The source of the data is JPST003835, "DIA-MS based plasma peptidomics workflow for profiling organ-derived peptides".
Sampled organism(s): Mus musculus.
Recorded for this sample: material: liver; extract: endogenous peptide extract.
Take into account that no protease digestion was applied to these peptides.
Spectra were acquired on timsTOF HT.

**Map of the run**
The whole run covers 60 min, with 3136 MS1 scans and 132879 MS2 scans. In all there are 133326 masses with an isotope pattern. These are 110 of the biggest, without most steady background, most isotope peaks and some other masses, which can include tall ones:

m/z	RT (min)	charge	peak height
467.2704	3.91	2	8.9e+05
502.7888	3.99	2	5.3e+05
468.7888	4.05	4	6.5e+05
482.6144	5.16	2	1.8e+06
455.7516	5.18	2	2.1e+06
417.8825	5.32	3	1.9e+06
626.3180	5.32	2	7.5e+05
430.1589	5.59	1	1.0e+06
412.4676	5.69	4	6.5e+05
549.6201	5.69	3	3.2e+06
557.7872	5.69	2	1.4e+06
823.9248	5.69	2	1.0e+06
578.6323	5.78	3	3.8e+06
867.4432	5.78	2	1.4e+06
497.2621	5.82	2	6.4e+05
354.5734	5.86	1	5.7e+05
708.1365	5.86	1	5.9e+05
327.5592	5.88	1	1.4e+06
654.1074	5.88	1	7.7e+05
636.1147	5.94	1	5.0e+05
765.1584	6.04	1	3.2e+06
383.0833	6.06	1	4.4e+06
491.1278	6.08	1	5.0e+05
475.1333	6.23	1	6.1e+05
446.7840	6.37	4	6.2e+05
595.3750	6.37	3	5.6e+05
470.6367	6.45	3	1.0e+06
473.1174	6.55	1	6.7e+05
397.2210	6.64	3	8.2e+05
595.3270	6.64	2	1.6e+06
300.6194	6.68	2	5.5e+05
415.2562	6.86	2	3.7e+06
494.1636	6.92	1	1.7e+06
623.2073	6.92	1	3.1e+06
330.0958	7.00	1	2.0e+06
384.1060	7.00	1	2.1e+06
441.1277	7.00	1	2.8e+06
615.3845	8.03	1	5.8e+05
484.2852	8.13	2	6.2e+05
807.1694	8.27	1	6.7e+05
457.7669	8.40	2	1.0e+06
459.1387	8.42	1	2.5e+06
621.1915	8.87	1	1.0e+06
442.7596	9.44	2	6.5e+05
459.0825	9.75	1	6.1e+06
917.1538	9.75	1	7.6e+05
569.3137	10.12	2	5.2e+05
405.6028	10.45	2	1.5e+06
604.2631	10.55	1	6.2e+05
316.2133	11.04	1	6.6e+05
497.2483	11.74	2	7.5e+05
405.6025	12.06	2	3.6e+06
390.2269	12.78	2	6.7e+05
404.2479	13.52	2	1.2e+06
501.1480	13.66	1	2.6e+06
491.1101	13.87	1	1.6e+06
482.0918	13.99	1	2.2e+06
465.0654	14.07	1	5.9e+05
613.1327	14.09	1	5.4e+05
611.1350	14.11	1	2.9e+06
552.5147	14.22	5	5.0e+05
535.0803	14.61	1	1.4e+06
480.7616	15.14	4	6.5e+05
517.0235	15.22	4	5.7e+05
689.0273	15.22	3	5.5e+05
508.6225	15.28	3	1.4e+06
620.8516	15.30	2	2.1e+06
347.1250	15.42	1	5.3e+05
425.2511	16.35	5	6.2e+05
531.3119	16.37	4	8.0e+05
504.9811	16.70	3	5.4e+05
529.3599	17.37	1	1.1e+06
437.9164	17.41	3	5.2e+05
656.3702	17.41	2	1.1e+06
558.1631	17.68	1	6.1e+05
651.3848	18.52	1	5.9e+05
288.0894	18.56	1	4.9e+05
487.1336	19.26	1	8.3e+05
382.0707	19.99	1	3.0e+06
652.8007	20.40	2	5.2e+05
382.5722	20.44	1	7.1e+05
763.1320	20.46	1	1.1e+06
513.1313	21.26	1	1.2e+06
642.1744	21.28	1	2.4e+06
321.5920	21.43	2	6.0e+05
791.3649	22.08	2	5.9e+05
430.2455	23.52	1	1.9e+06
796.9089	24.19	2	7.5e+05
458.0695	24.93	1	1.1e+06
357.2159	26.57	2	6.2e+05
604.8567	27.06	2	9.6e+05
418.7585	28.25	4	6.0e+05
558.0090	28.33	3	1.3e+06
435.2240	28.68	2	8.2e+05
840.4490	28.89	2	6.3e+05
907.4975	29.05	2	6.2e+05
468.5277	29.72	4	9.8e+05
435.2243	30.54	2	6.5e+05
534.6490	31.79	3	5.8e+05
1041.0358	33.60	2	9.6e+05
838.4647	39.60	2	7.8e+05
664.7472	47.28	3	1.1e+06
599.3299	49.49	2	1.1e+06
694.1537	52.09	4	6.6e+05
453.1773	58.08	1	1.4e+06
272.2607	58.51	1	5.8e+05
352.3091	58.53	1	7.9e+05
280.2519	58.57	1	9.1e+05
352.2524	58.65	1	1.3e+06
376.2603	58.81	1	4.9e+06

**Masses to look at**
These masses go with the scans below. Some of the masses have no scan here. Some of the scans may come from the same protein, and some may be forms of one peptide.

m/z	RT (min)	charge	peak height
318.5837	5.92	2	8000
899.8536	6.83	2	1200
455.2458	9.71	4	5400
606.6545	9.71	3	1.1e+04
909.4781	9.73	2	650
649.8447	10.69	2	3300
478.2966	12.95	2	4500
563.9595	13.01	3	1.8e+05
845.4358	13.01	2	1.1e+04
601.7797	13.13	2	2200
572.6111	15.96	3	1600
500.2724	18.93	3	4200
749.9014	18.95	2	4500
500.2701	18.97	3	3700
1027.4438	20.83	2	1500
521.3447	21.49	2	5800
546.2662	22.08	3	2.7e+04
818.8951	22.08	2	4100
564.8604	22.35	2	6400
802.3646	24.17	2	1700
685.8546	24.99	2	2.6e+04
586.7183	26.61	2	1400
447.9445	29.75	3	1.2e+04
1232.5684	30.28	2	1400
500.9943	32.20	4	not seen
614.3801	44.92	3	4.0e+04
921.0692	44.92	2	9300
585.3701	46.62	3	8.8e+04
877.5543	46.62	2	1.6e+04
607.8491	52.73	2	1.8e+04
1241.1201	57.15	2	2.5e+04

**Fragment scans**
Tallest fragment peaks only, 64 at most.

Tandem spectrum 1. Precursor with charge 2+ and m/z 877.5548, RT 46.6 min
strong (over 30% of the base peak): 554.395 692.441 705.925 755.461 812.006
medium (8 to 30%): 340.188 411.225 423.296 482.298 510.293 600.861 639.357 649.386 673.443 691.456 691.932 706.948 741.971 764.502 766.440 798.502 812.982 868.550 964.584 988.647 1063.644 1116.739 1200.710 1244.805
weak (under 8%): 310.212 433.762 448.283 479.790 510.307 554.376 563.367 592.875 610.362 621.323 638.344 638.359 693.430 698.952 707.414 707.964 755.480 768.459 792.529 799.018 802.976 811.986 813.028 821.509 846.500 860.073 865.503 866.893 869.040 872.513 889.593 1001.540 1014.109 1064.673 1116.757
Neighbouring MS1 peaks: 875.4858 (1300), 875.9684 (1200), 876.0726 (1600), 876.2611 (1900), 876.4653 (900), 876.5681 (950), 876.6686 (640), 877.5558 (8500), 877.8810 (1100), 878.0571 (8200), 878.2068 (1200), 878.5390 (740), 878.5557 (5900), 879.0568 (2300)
Hits: {"PELAVQKVVVHPLVLL": "99%"}
Labelled peaks: {"755.461": "b14(2+)", "812.006": "b15(2+)", "554.395": "y5", "705.925": "b13(2+)", "600.861": "b11(2+)", "411.225": "b4", "691.456": "y6", "1200.710": "b11", "1063.644": "b10", "340.188": "b3", "510.293": "b5", "649.386": "b12(2+)", "766.440": "b7", "988.647": "y9", "423.296": "int PLVL", "868.550": "precursor-H2O(2+)", "1244.805": "y11", "482.298": "a5", "764.502": "y14(2+)", "964.584": "b9", "865.503": "b8", "889.593": "y8", "869.040": "precursor-NH3(2+)", "638.344": "b6", "707.964": "y13(2+)", "310.212": "int PLV", "621.323": "b6-NH3", "1116.757": "y10"}

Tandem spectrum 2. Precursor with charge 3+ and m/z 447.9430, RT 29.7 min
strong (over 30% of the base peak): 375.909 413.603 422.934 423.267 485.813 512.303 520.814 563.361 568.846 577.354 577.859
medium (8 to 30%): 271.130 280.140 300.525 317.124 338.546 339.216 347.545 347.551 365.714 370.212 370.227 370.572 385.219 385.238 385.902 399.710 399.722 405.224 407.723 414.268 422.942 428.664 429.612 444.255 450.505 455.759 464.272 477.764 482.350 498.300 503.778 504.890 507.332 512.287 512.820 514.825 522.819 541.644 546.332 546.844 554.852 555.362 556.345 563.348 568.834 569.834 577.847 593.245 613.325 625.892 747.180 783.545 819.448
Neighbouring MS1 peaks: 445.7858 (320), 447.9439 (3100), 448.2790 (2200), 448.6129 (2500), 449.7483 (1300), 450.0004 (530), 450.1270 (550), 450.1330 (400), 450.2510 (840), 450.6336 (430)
Hits: {"MRRDVRILLLG": "99%"}
Labelled peaks: {"520.814": "b8(2+)", "512.303": "b8-NH3(2+)", "577.354": "b9(2+)", "568.834": "b9-NH3(2+)", "455.759": "b7-NH3(2+)", "783.545": "y7", "464.272": "b7(2+)", "407.723": "b6(2+)", "280.140": "b4(2+)", "444.255": "b3"}

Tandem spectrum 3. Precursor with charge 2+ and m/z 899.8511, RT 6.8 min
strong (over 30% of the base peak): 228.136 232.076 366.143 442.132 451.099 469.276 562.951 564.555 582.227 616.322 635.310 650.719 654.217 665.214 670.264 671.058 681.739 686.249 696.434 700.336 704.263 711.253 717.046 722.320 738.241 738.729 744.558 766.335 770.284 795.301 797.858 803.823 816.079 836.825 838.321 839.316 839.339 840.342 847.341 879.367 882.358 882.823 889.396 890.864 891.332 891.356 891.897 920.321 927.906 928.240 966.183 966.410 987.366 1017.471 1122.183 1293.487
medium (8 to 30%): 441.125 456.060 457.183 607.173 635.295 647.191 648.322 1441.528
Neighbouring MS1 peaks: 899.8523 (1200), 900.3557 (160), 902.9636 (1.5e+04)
Hits: {"QVMDDDESDEKEANSS": "90%"}
Labelled peaks: {"879.367": "y8", "838.321": "b15-H2O(2+)", "890.864": "precursor-H2O(2+)", "920.321": "b8", "228.136": "b2", "704.263": "b6", "966.410": "y9", "795.301": "b14-NH3(2+)", "891.332": "precursor-NH3(2+)", "803.823": "b14(2+)", "847.341": "b15(2+)", "686.249": "b6-H2O", "457.183": "b4-NH3", "635.295": "y6"}

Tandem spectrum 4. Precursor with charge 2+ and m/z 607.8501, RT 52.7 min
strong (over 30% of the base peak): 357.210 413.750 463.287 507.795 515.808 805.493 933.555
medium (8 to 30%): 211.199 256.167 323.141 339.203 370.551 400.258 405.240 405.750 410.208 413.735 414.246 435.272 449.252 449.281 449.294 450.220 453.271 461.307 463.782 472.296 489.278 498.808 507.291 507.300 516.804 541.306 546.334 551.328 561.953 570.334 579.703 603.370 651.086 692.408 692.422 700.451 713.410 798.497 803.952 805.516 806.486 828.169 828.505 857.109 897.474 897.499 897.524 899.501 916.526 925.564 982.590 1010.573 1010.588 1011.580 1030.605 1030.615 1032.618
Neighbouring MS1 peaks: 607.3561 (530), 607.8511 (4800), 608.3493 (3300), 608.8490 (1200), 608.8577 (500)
Hits: {"(ac)-AAPQLFRALVS": "99%"}
Labelled peaks: {"515.808": "y9(2+)", "805.493": "y7", "933.555": "y8", "897.499": "b8", "413.735": "b7(2+)", "692.408": "y6", "507.291": "y9-NH3(2+)", "410.208": "b4", "713.410": "int PQLFRA", "551.328": "y10(2+)", "916.526": "y8-NH3", "339.203": "int PQL", "449.252": "b8(2+)", "1010.573": "b9", "982.590": "a9", "1030.605": "y9"}

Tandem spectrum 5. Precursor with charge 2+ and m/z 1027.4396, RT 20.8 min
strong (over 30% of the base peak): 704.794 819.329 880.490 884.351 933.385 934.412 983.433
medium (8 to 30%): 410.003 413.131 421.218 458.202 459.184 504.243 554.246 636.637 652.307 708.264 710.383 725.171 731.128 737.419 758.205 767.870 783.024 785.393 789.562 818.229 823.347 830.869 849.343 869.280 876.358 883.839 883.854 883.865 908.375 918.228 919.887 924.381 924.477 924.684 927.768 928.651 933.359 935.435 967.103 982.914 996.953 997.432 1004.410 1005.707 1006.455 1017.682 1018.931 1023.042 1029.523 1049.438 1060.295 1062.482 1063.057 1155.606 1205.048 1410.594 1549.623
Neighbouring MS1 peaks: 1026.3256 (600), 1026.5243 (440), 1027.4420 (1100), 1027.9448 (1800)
Hits: {"EETPPPPGEAGSEEDDEVVA": "60%"}
Labelled peaks: {"934.412": "b9", "554.246": "b5", "1049.438": "y10", "1062.482": "b11", "1018.931": "precursor-NH3(2+)"}

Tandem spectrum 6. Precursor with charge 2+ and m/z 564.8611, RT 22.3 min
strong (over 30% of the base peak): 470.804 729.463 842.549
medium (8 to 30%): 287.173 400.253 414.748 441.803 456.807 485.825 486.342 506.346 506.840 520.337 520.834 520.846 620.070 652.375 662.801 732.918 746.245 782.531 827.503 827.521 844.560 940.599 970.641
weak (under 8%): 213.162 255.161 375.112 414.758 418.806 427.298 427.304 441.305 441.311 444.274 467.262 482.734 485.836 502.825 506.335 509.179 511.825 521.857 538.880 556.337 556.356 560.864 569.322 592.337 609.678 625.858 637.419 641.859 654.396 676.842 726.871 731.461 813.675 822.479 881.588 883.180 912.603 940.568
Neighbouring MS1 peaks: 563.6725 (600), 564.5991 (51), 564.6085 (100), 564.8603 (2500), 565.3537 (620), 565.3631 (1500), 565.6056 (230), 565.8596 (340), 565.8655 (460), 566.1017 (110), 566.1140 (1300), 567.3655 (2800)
Hits: {"SAKITRLGLVA": "99%"}
Labelled peaks: {"729.463": "y7", "842.549": "y8", "470.804": "b9(2+)", "940.599": "b9", "485.825": "y9(2+)", "520.337": "b10(2+)", "520.834": "b10(2+) iso1", "400.253": "b4", "827.503": "b8", "970.641": "y9", "287.173": "b3", "912.603": "a9", "213.162": "int LV", "511.825": "b10-NH3(2+)"}

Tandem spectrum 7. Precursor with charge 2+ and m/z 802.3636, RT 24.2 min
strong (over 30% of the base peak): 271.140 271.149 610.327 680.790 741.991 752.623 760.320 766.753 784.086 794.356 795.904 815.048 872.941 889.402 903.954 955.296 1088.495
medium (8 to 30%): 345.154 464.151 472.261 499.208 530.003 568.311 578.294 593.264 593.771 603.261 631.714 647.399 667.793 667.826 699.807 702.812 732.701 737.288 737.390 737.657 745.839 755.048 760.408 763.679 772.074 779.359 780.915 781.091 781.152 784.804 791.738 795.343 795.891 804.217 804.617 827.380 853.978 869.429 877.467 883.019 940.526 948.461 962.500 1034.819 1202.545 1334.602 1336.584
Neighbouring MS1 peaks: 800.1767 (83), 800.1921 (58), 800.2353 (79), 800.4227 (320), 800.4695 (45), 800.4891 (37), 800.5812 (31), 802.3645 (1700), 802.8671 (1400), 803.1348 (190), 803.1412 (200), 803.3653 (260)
Hits: {"NGVMNSLQDRYGSY": "90%"}
Labelled peaks: {"271.140": "b3", "760.320": "y6", "1088.495": "y9", "1202.545": "y10", "827.380": "b8-NH3", "593.771": "y10-NH3(2+) iso1", "702.812": "b13-H2O(2+)", "603.261": "b6", "593.264": "y10-NH3(2+)"}

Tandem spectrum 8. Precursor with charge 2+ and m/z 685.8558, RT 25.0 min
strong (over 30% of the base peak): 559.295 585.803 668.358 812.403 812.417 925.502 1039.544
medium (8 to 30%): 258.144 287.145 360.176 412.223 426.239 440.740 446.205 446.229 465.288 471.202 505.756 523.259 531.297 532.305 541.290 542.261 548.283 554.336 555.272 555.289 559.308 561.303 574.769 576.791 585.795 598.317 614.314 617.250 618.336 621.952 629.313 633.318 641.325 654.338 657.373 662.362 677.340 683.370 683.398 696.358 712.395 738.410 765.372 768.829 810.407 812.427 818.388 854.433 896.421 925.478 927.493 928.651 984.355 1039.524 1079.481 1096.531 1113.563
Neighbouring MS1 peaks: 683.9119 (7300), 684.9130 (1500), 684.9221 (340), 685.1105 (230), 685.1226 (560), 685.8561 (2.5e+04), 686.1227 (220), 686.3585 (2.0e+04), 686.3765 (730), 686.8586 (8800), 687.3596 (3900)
Hits: {"SLMNLEEKPAPAA": "99%"}
Labelled peaks: {"1039.544": "y10", "559.295": "b5", "925.502": "y9", "812.417": "y8", "426.239": "y5", "576.791": "y11-H2O(2+)", "1113.563": "b10", "541.290": "b5-H2O", "554.336": "y6", "446.205": "b4", "258.144": "y3", "683.370": "y7", "542.261": "b5-NH3", "585.795": "y11(2+)", "1096.531": "b10-NH3", "677.340": "precursor-NH3(2+)", "531.297": "a5", "548.283": "b10-H2O(2+)", "641.325": "b12(2+)"}

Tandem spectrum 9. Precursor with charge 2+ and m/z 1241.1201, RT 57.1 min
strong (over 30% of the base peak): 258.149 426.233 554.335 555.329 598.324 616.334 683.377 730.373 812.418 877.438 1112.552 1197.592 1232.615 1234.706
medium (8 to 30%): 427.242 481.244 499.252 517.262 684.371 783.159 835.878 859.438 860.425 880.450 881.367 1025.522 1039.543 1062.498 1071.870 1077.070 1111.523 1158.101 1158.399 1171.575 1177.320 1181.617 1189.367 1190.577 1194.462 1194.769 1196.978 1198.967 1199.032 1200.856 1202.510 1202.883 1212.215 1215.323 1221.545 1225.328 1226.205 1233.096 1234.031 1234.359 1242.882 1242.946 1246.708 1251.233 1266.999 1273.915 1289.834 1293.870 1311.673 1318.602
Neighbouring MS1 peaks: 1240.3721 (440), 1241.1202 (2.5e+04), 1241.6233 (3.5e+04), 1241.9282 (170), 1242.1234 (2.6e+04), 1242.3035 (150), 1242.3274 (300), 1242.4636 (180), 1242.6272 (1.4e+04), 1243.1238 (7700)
Compared with scan 8, this peptide measures about 1110.53 Da heavier. The peaks in common include scan 8's y3, y5, y6, y7, y8 and y10.
Hits: {"SAGTSLVNFFSSLMNLEEKPAPAA": "99%"}
Labelled peaks: {"683.377": "y7", "730.373": "b8", "1232.615": "precursor-NH3(2+)", "616.334": "b7", "554.335": "y6", "1197.592": "y23(2+)", "426.233": "y5", "598.324": "b7-H2O", "258.149": "y3", "1112.552": "b21(2+)", "877.438": "b9", "812.418": "y8", "499.252": "b6-H2O", "517.262": "b6", "1039.543": "y10", "859.438": "b9-H2O", "1111.523": "b11", "1311.673": "b13", "860.425": "b9-NH3"}

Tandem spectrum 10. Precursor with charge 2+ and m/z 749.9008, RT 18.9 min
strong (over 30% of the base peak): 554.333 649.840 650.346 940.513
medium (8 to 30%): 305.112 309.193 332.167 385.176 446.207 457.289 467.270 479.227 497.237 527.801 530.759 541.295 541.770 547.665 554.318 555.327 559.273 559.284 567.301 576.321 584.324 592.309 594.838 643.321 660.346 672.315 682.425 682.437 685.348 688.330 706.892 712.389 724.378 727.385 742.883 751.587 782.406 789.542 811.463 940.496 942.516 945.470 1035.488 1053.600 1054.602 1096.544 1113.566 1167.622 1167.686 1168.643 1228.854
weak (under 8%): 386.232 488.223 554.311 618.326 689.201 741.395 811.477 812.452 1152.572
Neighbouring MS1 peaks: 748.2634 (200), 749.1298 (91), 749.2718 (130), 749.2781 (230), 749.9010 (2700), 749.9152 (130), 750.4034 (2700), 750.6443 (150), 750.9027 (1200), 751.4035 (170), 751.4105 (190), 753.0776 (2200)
Against scan 8, the neutral mass is about 128.09 Da heavier. The peaks in common include that scan's b4, b5 and b10. Moved by the same mass: that scan's y5 to 554.333 (y6 here), y6 to 682.425 (y7 here), y7 to 811.463 (y8 here), y8 to 940.513 (y9 here), y9 to 1053.600 (y10 here).
Hits: {"SLMNLEEKPAPAAK": "99%"}
Labelled peaks: {"649.840": "y12(2+)", "940.513": "y9", "554.333": "y6", "584.324": "y11(2+)", "682.425": "y7", "811.463": "y8", "446.207": "b4", "559.284": "b5", "1167.622": "y11", "1113.566": "b10", "332.167": "b3", "945.470": "b8", "1053.600": "y10", "688.330": "b6", "1096.544": "b10-NH3", "741.395": "precursor-NH3(2+)"}

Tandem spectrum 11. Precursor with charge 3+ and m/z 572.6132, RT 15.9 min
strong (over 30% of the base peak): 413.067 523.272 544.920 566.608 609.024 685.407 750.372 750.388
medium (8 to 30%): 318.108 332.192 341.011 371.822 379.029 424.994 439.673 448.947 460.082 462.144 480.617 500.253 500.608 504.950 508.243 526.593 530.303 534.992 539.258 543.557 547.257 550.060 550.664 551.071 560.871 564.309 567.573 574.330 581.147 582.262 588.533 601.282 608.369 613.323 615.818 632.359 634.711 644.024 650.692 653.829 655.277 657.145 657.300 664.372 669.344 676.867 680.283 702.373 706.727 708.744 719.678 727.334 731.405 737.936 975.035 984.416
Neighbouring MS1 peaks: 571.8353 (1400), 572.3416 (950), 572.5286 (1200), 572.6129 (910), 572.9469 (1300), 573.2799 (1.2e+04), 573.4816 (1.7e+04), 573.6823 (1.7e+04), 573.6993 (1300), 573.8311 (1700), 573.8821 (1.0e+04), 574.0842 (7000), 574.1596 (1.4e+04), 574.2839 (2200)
Hits: {"TDYGKDLMEKAKTSE": "60%"}
Labelled peaks: {"750.372": "y13(2+)", "566.608": "precursor-H2O(3+)", "547.257": "b5-H2O", "582.262": "b10-H2O(2+)", "332.192": "y6(2+)", "680.283": "b6"}

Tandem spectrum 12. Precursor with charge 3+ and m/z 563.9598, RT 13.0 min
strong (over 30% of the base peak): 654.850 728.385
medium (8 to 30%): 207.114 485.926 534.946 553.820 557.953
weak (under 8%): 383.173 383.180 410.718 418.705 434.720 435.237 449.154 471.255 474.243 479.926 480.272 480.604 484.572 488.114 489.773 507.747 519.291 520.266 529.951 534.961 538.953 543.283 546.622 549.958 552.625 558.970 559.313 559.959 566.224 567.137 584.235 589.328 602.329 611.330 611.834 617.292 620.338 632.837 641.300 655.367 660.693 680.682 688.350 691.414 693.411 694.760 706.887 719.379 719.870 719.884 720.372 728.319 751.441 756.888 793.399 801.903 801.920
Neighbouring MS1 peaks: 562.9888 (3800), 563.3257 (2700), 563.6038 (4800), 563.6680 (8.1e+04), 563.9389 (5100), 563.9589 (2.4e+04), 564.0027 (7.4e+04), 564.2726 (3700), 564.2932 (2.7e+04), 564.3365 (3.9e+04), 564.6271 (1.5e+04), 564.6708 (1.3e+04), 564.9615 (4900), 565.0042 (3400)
Hits: {"SFFSDKRTTTTRVGS": "99%"}
Labelled peaks: {"728.385": "y13(2+)", "654.850": "y12(2+)", "485.926": "y13(3+)", "553.820": "y10(2+)", "534.946": "y14(3+)", "557.953": "precursor-H2O(3+)", "207.114": "a2", "719.884": "y13-H2O(2+) iso1", "611.834": "y11(2+) iso1", "611.330": "y11(2+)", "801.920": "y14(2+)", "719.379": "y13-H2O(2+)", "489.773": "y9(2+)", "566.224": "b5-H2O", "519.291": "y5", "584.235": "b5", "434.720": "b7(2+)", "719.870": "y13-NH3(2+)", "793.399": "y14-NH3(2+)", "620.338": "y6", "602.329": "y6-H2O"}

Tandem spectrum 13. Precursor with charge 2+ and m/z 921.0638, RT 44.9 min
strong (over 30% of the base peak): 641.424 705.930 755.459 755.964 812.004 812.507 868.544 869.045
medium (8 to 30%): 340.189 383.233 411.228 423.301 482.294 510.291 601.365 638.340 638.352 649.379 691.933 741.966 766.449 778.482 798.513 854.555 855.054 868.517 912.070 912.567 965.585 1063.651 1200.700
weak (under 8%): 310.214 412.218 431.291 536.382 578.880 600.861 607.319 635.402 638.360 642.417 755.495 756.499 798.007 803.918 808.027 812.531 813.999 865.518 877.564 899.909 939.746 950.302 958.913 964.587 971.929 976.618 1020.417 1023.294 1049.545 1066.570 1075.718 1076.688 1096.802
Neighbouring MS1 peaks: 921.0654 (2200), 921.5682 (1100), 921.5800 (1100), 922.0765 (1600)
Against scan 1, this peptide measures about 87.02 Da heavier. Recurring here: that scan's b9, b10, b11, b11(2+), b12(2+), b13(2+), b14(2+) and b15(2+). Shifted by that mass, divided by the ion's charge: scan 1's y5 to 641.424 (y6 here), y6 to 778.482 (y7 here), y8 to 976.618 (y9 here), y14(2+) to 808.027 (y15(2+) here).
Hits: {"PELAVQKVVVHPLVLLS": "99%"}
Labelled peaks: {"812.507": "b15(2+) iso1", "812.004": "b15(2+)", "755.964": "b14(2+) iso1", "755.459": "b14(2+)", "641.424": "y6", "705.930": "b13(2+)", "868.544": "b16(2+)", "912.567": "precursor-NH3(2+)", "1200.700": "b11", "778.482": "y7", "411.228": "b4", "766.449": "b7", "1063.651": "b10", "638.352": "b6", "482.294": "a5", "340.189": "b3", "510.291": "b5", "383.233": "a4", "912.070": "precursor-H2O(2+)", "649.379": "b12(2+)", "601.365": "b11(2+) iso1", "536.382": "int PLVLL", "431.291": "y4", "600.861": "b11(2+)", "865.518": "b8", "976.618": "y9", "310.214": "int PLV", "808.027": "y15(2+)", "964.587": "b9", "877.564": "y8"}

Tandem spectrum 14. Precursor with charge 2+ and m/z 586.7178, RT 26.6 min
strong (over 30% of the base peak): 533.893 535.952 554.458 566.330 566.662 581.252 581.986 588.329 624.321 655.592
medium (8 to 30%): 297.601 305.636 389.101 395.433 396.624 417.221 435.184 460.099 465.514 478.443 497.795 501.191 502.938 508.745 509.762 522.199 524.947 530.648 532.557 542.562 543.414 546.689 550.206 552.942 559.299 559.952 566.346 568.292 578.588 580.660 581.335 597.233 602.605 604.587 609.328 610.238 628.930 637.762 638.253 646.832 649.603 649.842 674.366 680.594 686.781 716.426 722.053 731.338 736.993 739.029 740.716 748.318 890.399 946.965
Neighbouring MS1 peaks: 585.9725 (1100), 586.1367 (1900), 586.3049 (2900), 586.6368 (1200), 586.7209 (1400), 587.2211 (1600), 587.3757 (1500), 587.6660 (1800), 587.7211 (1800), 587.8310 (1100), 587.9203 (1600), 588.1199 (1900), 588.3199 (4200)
Hits: unknown

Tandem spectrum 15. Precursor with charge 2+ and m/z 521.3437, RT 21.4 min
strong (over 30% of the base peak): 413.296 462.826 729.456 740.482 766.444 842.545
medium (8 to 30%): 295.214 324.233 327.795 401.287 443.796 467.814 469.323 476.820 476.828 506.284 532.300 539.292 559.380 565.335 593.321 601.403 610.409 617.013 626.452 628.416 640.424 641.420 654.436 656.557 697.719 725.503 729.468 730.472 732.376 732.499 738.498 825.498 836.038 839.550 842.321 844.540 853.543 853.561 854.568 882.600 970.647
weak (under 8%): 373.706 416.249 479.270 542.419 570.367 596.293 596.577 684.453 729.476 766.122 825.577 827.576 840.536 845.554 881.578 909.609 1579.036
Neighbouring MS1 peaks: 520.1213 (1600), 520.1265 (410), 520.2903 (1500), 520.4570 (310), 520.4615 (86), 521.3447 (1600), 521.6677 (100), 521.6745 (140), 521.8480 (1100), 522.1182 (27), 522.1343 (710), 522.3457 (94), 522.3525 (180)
Against scan 6, the neutral mass is about 87.03 Da lighter. Shared peaks include that scan's y7, y8 and y9. Shifted by that mass, divided by the ion's charge: scan 6's b8 to 740.482 (b7 here), b9 to 853.561 (b8 here), b10(2+) to 476.820 (b9(2+) here).
Hits: {"AKITRLGLVA": "99%"}
Labelled peaks: {"842.545": "y8", "729.456": "y7", "740.482": "b7", "854.568": "b8 iso1", "853.561": "b8", "467.814": "b9-H2O(2+)", "628.416": "y6", "476.820": "b9(2+)", "970.647": "y9", "295.214": "b3-H2O", "570.367": "b5"}

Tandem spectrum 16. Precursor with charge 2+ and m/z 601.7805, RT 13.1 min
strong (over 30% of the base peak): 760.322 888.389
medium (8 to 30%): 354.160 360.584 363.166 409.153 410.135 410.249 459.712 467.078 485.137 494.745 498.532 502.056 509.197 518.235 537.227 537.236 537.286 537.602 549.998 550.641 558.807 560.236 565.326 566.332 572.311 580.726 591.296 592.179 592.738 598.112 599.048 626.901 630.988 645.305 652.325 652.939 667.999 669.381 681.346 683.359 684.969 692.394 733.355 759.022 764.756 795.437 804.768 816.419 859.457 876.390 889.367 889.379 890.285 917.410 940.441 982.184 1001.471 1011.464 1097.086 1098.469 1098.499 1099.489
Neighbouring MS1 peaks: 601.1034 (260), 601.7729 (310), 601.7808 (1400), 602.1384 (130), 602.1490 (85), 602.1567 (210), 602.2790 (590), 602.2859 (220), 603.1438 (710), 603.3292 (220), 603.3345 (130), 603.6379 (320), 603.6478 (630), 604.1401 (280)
Hits: {"NSLQDRYGSY": "90%"}
Labelled peaks: {"888.389": "y7", "760.322": "y6", "1001.471": "y8", "645.305": "y5", "917.410": "b8-NH3"}

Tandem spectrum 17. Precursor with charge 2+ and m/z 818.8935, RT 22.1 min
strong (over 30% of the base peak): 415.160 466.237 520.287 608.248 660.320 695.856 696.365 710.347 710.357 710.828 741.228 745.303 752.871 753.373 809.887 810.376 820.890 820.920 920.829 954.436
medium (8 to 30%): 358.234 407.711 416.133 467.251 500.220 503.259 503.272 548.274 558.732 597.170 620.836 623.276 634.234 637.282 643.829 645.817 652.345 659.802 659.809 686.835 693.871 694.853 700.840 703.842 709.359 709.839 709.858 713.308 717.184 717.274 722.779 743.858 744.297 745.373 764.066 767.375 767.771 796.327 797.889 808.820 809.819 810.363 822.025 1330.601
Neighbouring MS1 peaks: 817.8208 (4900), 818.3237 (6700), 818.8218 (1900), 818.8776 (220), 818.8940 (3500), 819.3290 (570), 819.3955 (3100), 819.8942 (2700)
Hits: {"SLRYYNKDMFVSN": "95%"}
Labelled peaks: {"810.376": "precursor-NH3(2+)", "466.237": "y4", "753.373": "b12(2+) iso1", "809.887": "precursor-H2O(2+)", "752.871": "b12(2+)", "710.357": "b11(2+) iso2", "520.287": "b4", "710.347": "y11-H2O(2+) iso1", "954.436": "y8", "709.839": "y11-H2O(2+)", "709.858": "b11(2+) iso1", "743.858": "b12-H2O(2+)", "659.809": "b10(2+)", "503.259": "b4-NH3", "709.359": "b11(2+)", "700.840": "b11-NH3(2+)"}

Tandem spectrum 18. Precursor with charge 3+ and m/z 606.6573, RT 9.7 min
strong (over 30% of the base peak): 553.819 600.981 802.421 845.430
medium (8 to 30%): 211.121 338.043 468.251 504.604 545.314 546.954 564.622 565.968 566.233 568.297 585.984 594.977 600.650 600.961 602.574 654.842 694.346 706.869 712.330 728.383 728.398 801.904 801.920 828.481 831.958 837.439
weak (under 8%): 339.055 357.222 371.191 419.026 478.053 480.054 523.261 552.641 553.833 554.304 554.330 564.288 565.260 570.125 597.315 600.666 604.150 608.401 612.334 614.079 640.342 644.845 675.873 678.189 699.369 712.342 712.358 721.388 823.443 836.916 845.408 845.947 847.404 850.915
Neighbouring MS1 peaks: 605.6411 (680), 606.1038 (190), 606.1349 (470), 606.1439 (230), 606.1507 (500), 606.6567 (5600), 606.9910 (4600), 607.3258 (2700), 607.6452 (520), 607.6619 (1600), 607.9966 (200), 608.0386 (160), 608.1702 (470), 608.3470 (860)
Compared with scan 12, the neutral mass is about 128.09 Da heavier. Shared peaks include scan 12's y10(2+), y12(2+), y13(2+) and y14(2+). Moved by the same mass: scan 12's b5 to 712.330 (b6 here).
Hits: {"KSFFSDKRTTTTRVGS": "90%"}
Labelled peaks: {"553.819": "y10(2+)", "600.981": "precursor-NH3(3+)", "845.430": "y15(2+)", "728.383": "y13(2+)", "801.920": "y14(2+)", "654.842": "y12(2+)", "712.330": "b6", "600.650": "precursor-H2O(3+)", "545.314": "y10-NH3(2+)", "836.916": "y15-NH3(2+)", "721.388": "y7", "597.315": "b5"}

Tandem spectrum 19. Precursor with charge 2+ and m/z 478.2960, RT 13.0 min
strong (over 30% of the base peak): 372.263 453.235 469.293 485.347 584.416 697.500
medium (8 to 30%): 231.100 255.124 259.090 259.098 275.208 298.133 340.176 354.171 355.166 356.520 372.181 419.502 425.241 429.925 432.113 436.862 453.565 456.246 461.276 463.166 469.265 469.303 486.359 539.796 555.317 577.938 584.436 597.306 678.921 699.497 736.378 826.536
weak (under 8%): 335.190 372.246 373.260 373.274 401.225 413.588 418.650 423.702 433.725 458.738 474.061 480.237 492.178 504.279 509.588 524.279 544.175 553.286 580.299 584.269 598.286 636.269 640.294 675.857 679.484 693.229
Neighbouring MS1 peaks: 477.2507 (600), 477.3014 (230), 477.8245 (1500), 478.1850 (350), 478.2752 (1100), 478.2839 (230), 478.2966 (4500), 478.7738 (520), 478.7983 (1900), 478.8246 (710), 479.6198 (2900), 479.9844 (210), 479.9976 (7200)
Hits: {"EEIVIPKK": "99%"}
Labelled peaks: {"584.416": "y5", "697.500": "y6", "372.263": "y3", "485.347": "y4", "453.235": "b4-H2O", "469.293": "precursor-H2O(2+)", "231.100": "a2", "275.208": "y2", "354.171": "b3-H2O", "372.181": "b3", "826.536": "y7", "259.090": "b2"}

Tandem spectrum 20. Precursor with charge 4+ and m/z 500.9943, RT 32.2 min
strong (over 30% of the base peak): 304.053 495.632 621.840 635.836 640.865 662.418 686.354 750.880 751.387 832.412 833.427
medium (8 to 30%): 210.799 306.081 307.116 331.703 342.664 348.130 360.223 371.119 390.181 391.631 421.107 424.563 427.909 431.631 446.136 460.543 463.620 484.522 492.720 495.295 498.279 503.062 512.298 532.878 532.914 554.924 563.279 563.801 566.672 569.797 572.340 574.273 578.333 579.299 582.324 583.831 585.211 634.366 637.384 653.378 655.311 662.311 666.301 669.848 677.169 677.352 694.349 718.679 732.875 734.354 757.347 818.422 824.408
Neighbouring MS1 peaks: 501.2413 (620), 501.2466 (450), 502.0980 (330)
Hits: {"QFRKTHPDIFTEYFGD": "90%"}
Labelled peaks: {"751.387": "b12(2+) iso1", "750.880": "b12(2+)", "635.836": "b10(2+)", "832.412": "b13(2+)", "686.354": "b11(2+)", "677.352": "b11-H2O(2+)"}

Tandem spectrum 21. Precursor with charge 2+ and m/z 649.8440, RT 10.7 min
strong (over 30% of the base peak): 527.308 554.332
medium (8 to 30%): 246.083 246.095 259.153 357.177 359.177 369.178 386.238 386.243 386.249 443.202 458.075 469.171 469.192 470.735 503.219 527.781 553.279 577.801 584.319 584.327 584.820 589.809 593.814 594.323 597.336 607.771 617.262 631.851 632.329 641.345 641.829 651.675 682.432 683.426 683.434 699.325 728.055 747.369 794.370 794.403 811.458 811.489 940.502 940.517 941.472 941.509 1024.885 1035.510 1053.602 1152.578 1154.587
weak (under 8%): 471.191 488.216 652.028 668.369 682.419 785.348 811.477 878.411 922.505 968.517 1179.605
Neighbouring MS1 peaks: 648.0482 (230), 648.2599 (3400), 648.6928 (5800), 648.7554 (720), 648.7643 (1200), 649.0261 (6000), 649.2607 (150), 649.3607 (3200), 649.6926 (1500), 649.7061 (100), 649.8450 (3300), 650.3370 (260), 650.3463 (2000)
Against scan 10, the neutral mass is about 200.11 Da lighter. The peaks in common include scan 10's y6, y7, y8, y9, y10 and y11(2+). Shifted by that mass: that scan's b4 to 246.095 (b2 here), b5 to 359.177 (b3 here), b6 to 488.216 (b4 here).
Hits: {"MNLEEKPAPAAK": "99%"}
Labelled peaks: {"554.332": "y6", "527.308": "y10(2+)", "811.458": "y8", "357.177": "int NLE", "359.177": "b3", "940.517": "y9", "386.238": "y4", "617.262": "b5", "246.095": "b2", "584.820": "y11(2+) iso1", "1053.602": "y10", "584.319": "y11(2+)", "1152.578": "b11", "488.216": "b4", "471.191": "b4-NH3", "922.505": "y9-H2O", "682.419": "y7"}

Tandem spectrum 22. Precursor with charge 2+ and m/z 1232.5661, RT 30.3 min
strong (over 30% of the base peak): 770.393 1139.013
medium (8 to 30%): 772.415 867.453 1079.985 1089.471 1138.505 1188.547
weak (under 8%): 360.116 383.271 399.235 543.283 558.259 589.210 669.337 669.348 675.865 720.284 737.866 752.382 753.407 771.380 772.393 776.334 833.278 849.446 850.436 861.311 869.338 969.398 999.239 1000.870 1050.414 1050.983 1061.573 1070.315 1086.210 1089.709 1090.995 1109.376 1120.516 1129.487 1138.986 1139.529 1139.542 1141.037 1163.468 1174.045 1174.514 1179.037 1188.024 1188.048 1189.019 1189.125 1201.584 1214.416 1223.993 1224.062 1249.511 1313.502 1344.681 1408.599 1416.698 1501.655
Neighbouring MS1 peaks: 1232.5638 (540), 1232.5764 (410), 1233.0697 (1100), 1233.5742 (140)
Hits: {"PLVTEETPPPPGEAGSEEDDEVVA": "90%"}
Labelled peaks: {"770.393": "b7", "867.453": "b8", "1344.681": "b13", "849.446": "b8-H2O", "1224.062": "precursor-NH3(2+)", "669.348": "b6", "1249.511": "y12", "776.334": "y7", "752.382": "b7-H2O"}

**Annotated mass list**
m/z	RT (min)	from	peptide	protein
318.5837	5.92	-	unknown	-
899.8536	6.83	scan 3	QVMDDDESDEKEANSS	Nfu1
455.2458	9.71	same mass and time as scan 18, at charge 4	KSFFSDKRTTTTRVGS	Tmed7
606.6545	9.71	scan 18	KSFFSDKRTTTTRVGS	Tmed7
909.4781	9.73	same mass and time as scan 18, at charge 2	KSFFSDKRTTTTRVGS	Tmed7
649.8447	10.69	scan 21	MNLEEKPAPAAK	Apoa2
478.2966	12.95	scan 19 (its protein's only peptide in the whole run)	EEIVIPKK	Ptcd3 (rests on one peptide)
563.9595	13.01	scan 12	SFFSDKRTTTTRVGS	Tmed7
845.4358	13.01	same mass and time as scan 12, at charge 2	SFFSDKRTTTTRVGS	Tmed7
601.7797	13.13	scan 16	NSLQDRYGSY	Arfgap2
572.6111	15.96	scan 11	TDYGKDLMEKAKTSE (uncertain)	Apoa2, if the peptide is right
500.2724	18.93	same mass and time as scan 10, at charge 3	SLMNLEEKPAPAAK	Apoa2
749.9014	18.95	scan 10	SLMNLEEKPAPAAK	Apoa2
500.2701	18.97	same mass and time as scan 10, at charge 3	SLMNLEEKPAPAAK	Apoa2
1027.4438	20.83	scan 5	EETPPPPGEAGSEEDDEVVA (uncertain)	Nfu1, if the peptide is right
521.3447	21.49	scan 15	AKITRLGLVA	Sntb1
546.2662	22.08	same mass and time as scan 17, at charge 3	SLRYYNKDMFVSN	Hsd11b1
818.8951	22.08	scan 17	SLRYYNKDMFVSN	Hsd11b1
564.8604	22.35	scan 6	SAKITRLGLVA	Sntb1
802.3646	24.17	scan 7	NGVMNSLQDRYGSY	Arfgap2
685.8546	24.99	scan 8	SLMNLEEKPAPAA	Apoa2
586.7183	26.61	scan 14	unknown	-
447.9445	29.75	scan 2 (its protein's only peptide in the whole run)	MRRDVRILLLG	Rhot2 (rests on one peptide)
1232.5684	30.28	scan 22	PLVTEETPPPPGEAGSEEDDEVVA	Nfu1
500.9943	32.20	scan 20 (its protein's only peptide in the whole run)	QFRKTHPDIFTEYFGD	Depdc7 (rests on one peptide)
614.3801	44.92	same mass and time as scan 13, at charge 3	PELAVQKVVVHPLVLLS	Psmd7
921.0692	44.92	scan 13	PELAVQKVVVHPLVLLS	Psmd7
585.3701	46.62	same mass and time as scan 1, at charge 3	PELAVQKVVVHPLVLL	Psmd7
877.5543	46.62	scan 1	PELAVQKVVVHPLVLL	Psmd7
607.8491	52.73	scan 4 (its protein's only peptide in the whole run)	(ac)-AAPQLFRALVS	Mpst (rests on one peptide)
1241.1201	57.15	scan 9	SAGTSLVNFFSSLMNLEEKPAPAA	Apoa2

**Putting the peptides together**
- Scans 1 and 13: 2 peptides of 26S proteasome non-ATPase regulatory subunit 7 (Psmd7, P26516). These scans cover residues 2-18 of its 321 residues.
- Scans 3 and 22: 2 peptides of NFU1 iron-sulfur cluster scaffold homolog, mitochondrial (Nfu1, Q9QZ23). These scans cover residues 148-171 and 240-255 of its 255 residues. Scan 5 may belong here too.
- Scans 6 and 15: 2 peptides of Beta-1-syntrophin (Sntb1, Q99L88). These scans cover residues 527-537 of its 537 residues.
- Scans 7 and 16: 2 peptides of ADP-ribosylation factor GTPase-activating protein 2 (Arfgap2, Q99K28). These scans cover residues 507-520 of its 520 residues.
- Scans 8, 9, 10 and 21: 4 peptides of Apolipoprotein A-II (Apoa2, P09813). These scans cover residues 78-102 of its 102 residues. Scan 11 may belong here too.
- Scans 12 and 18: 2 peptides of Transmembrane emp24 domain-containing protein 7 (Tmed7, D3YZZ5). These scans cover residues 209-224 of its 224 residues.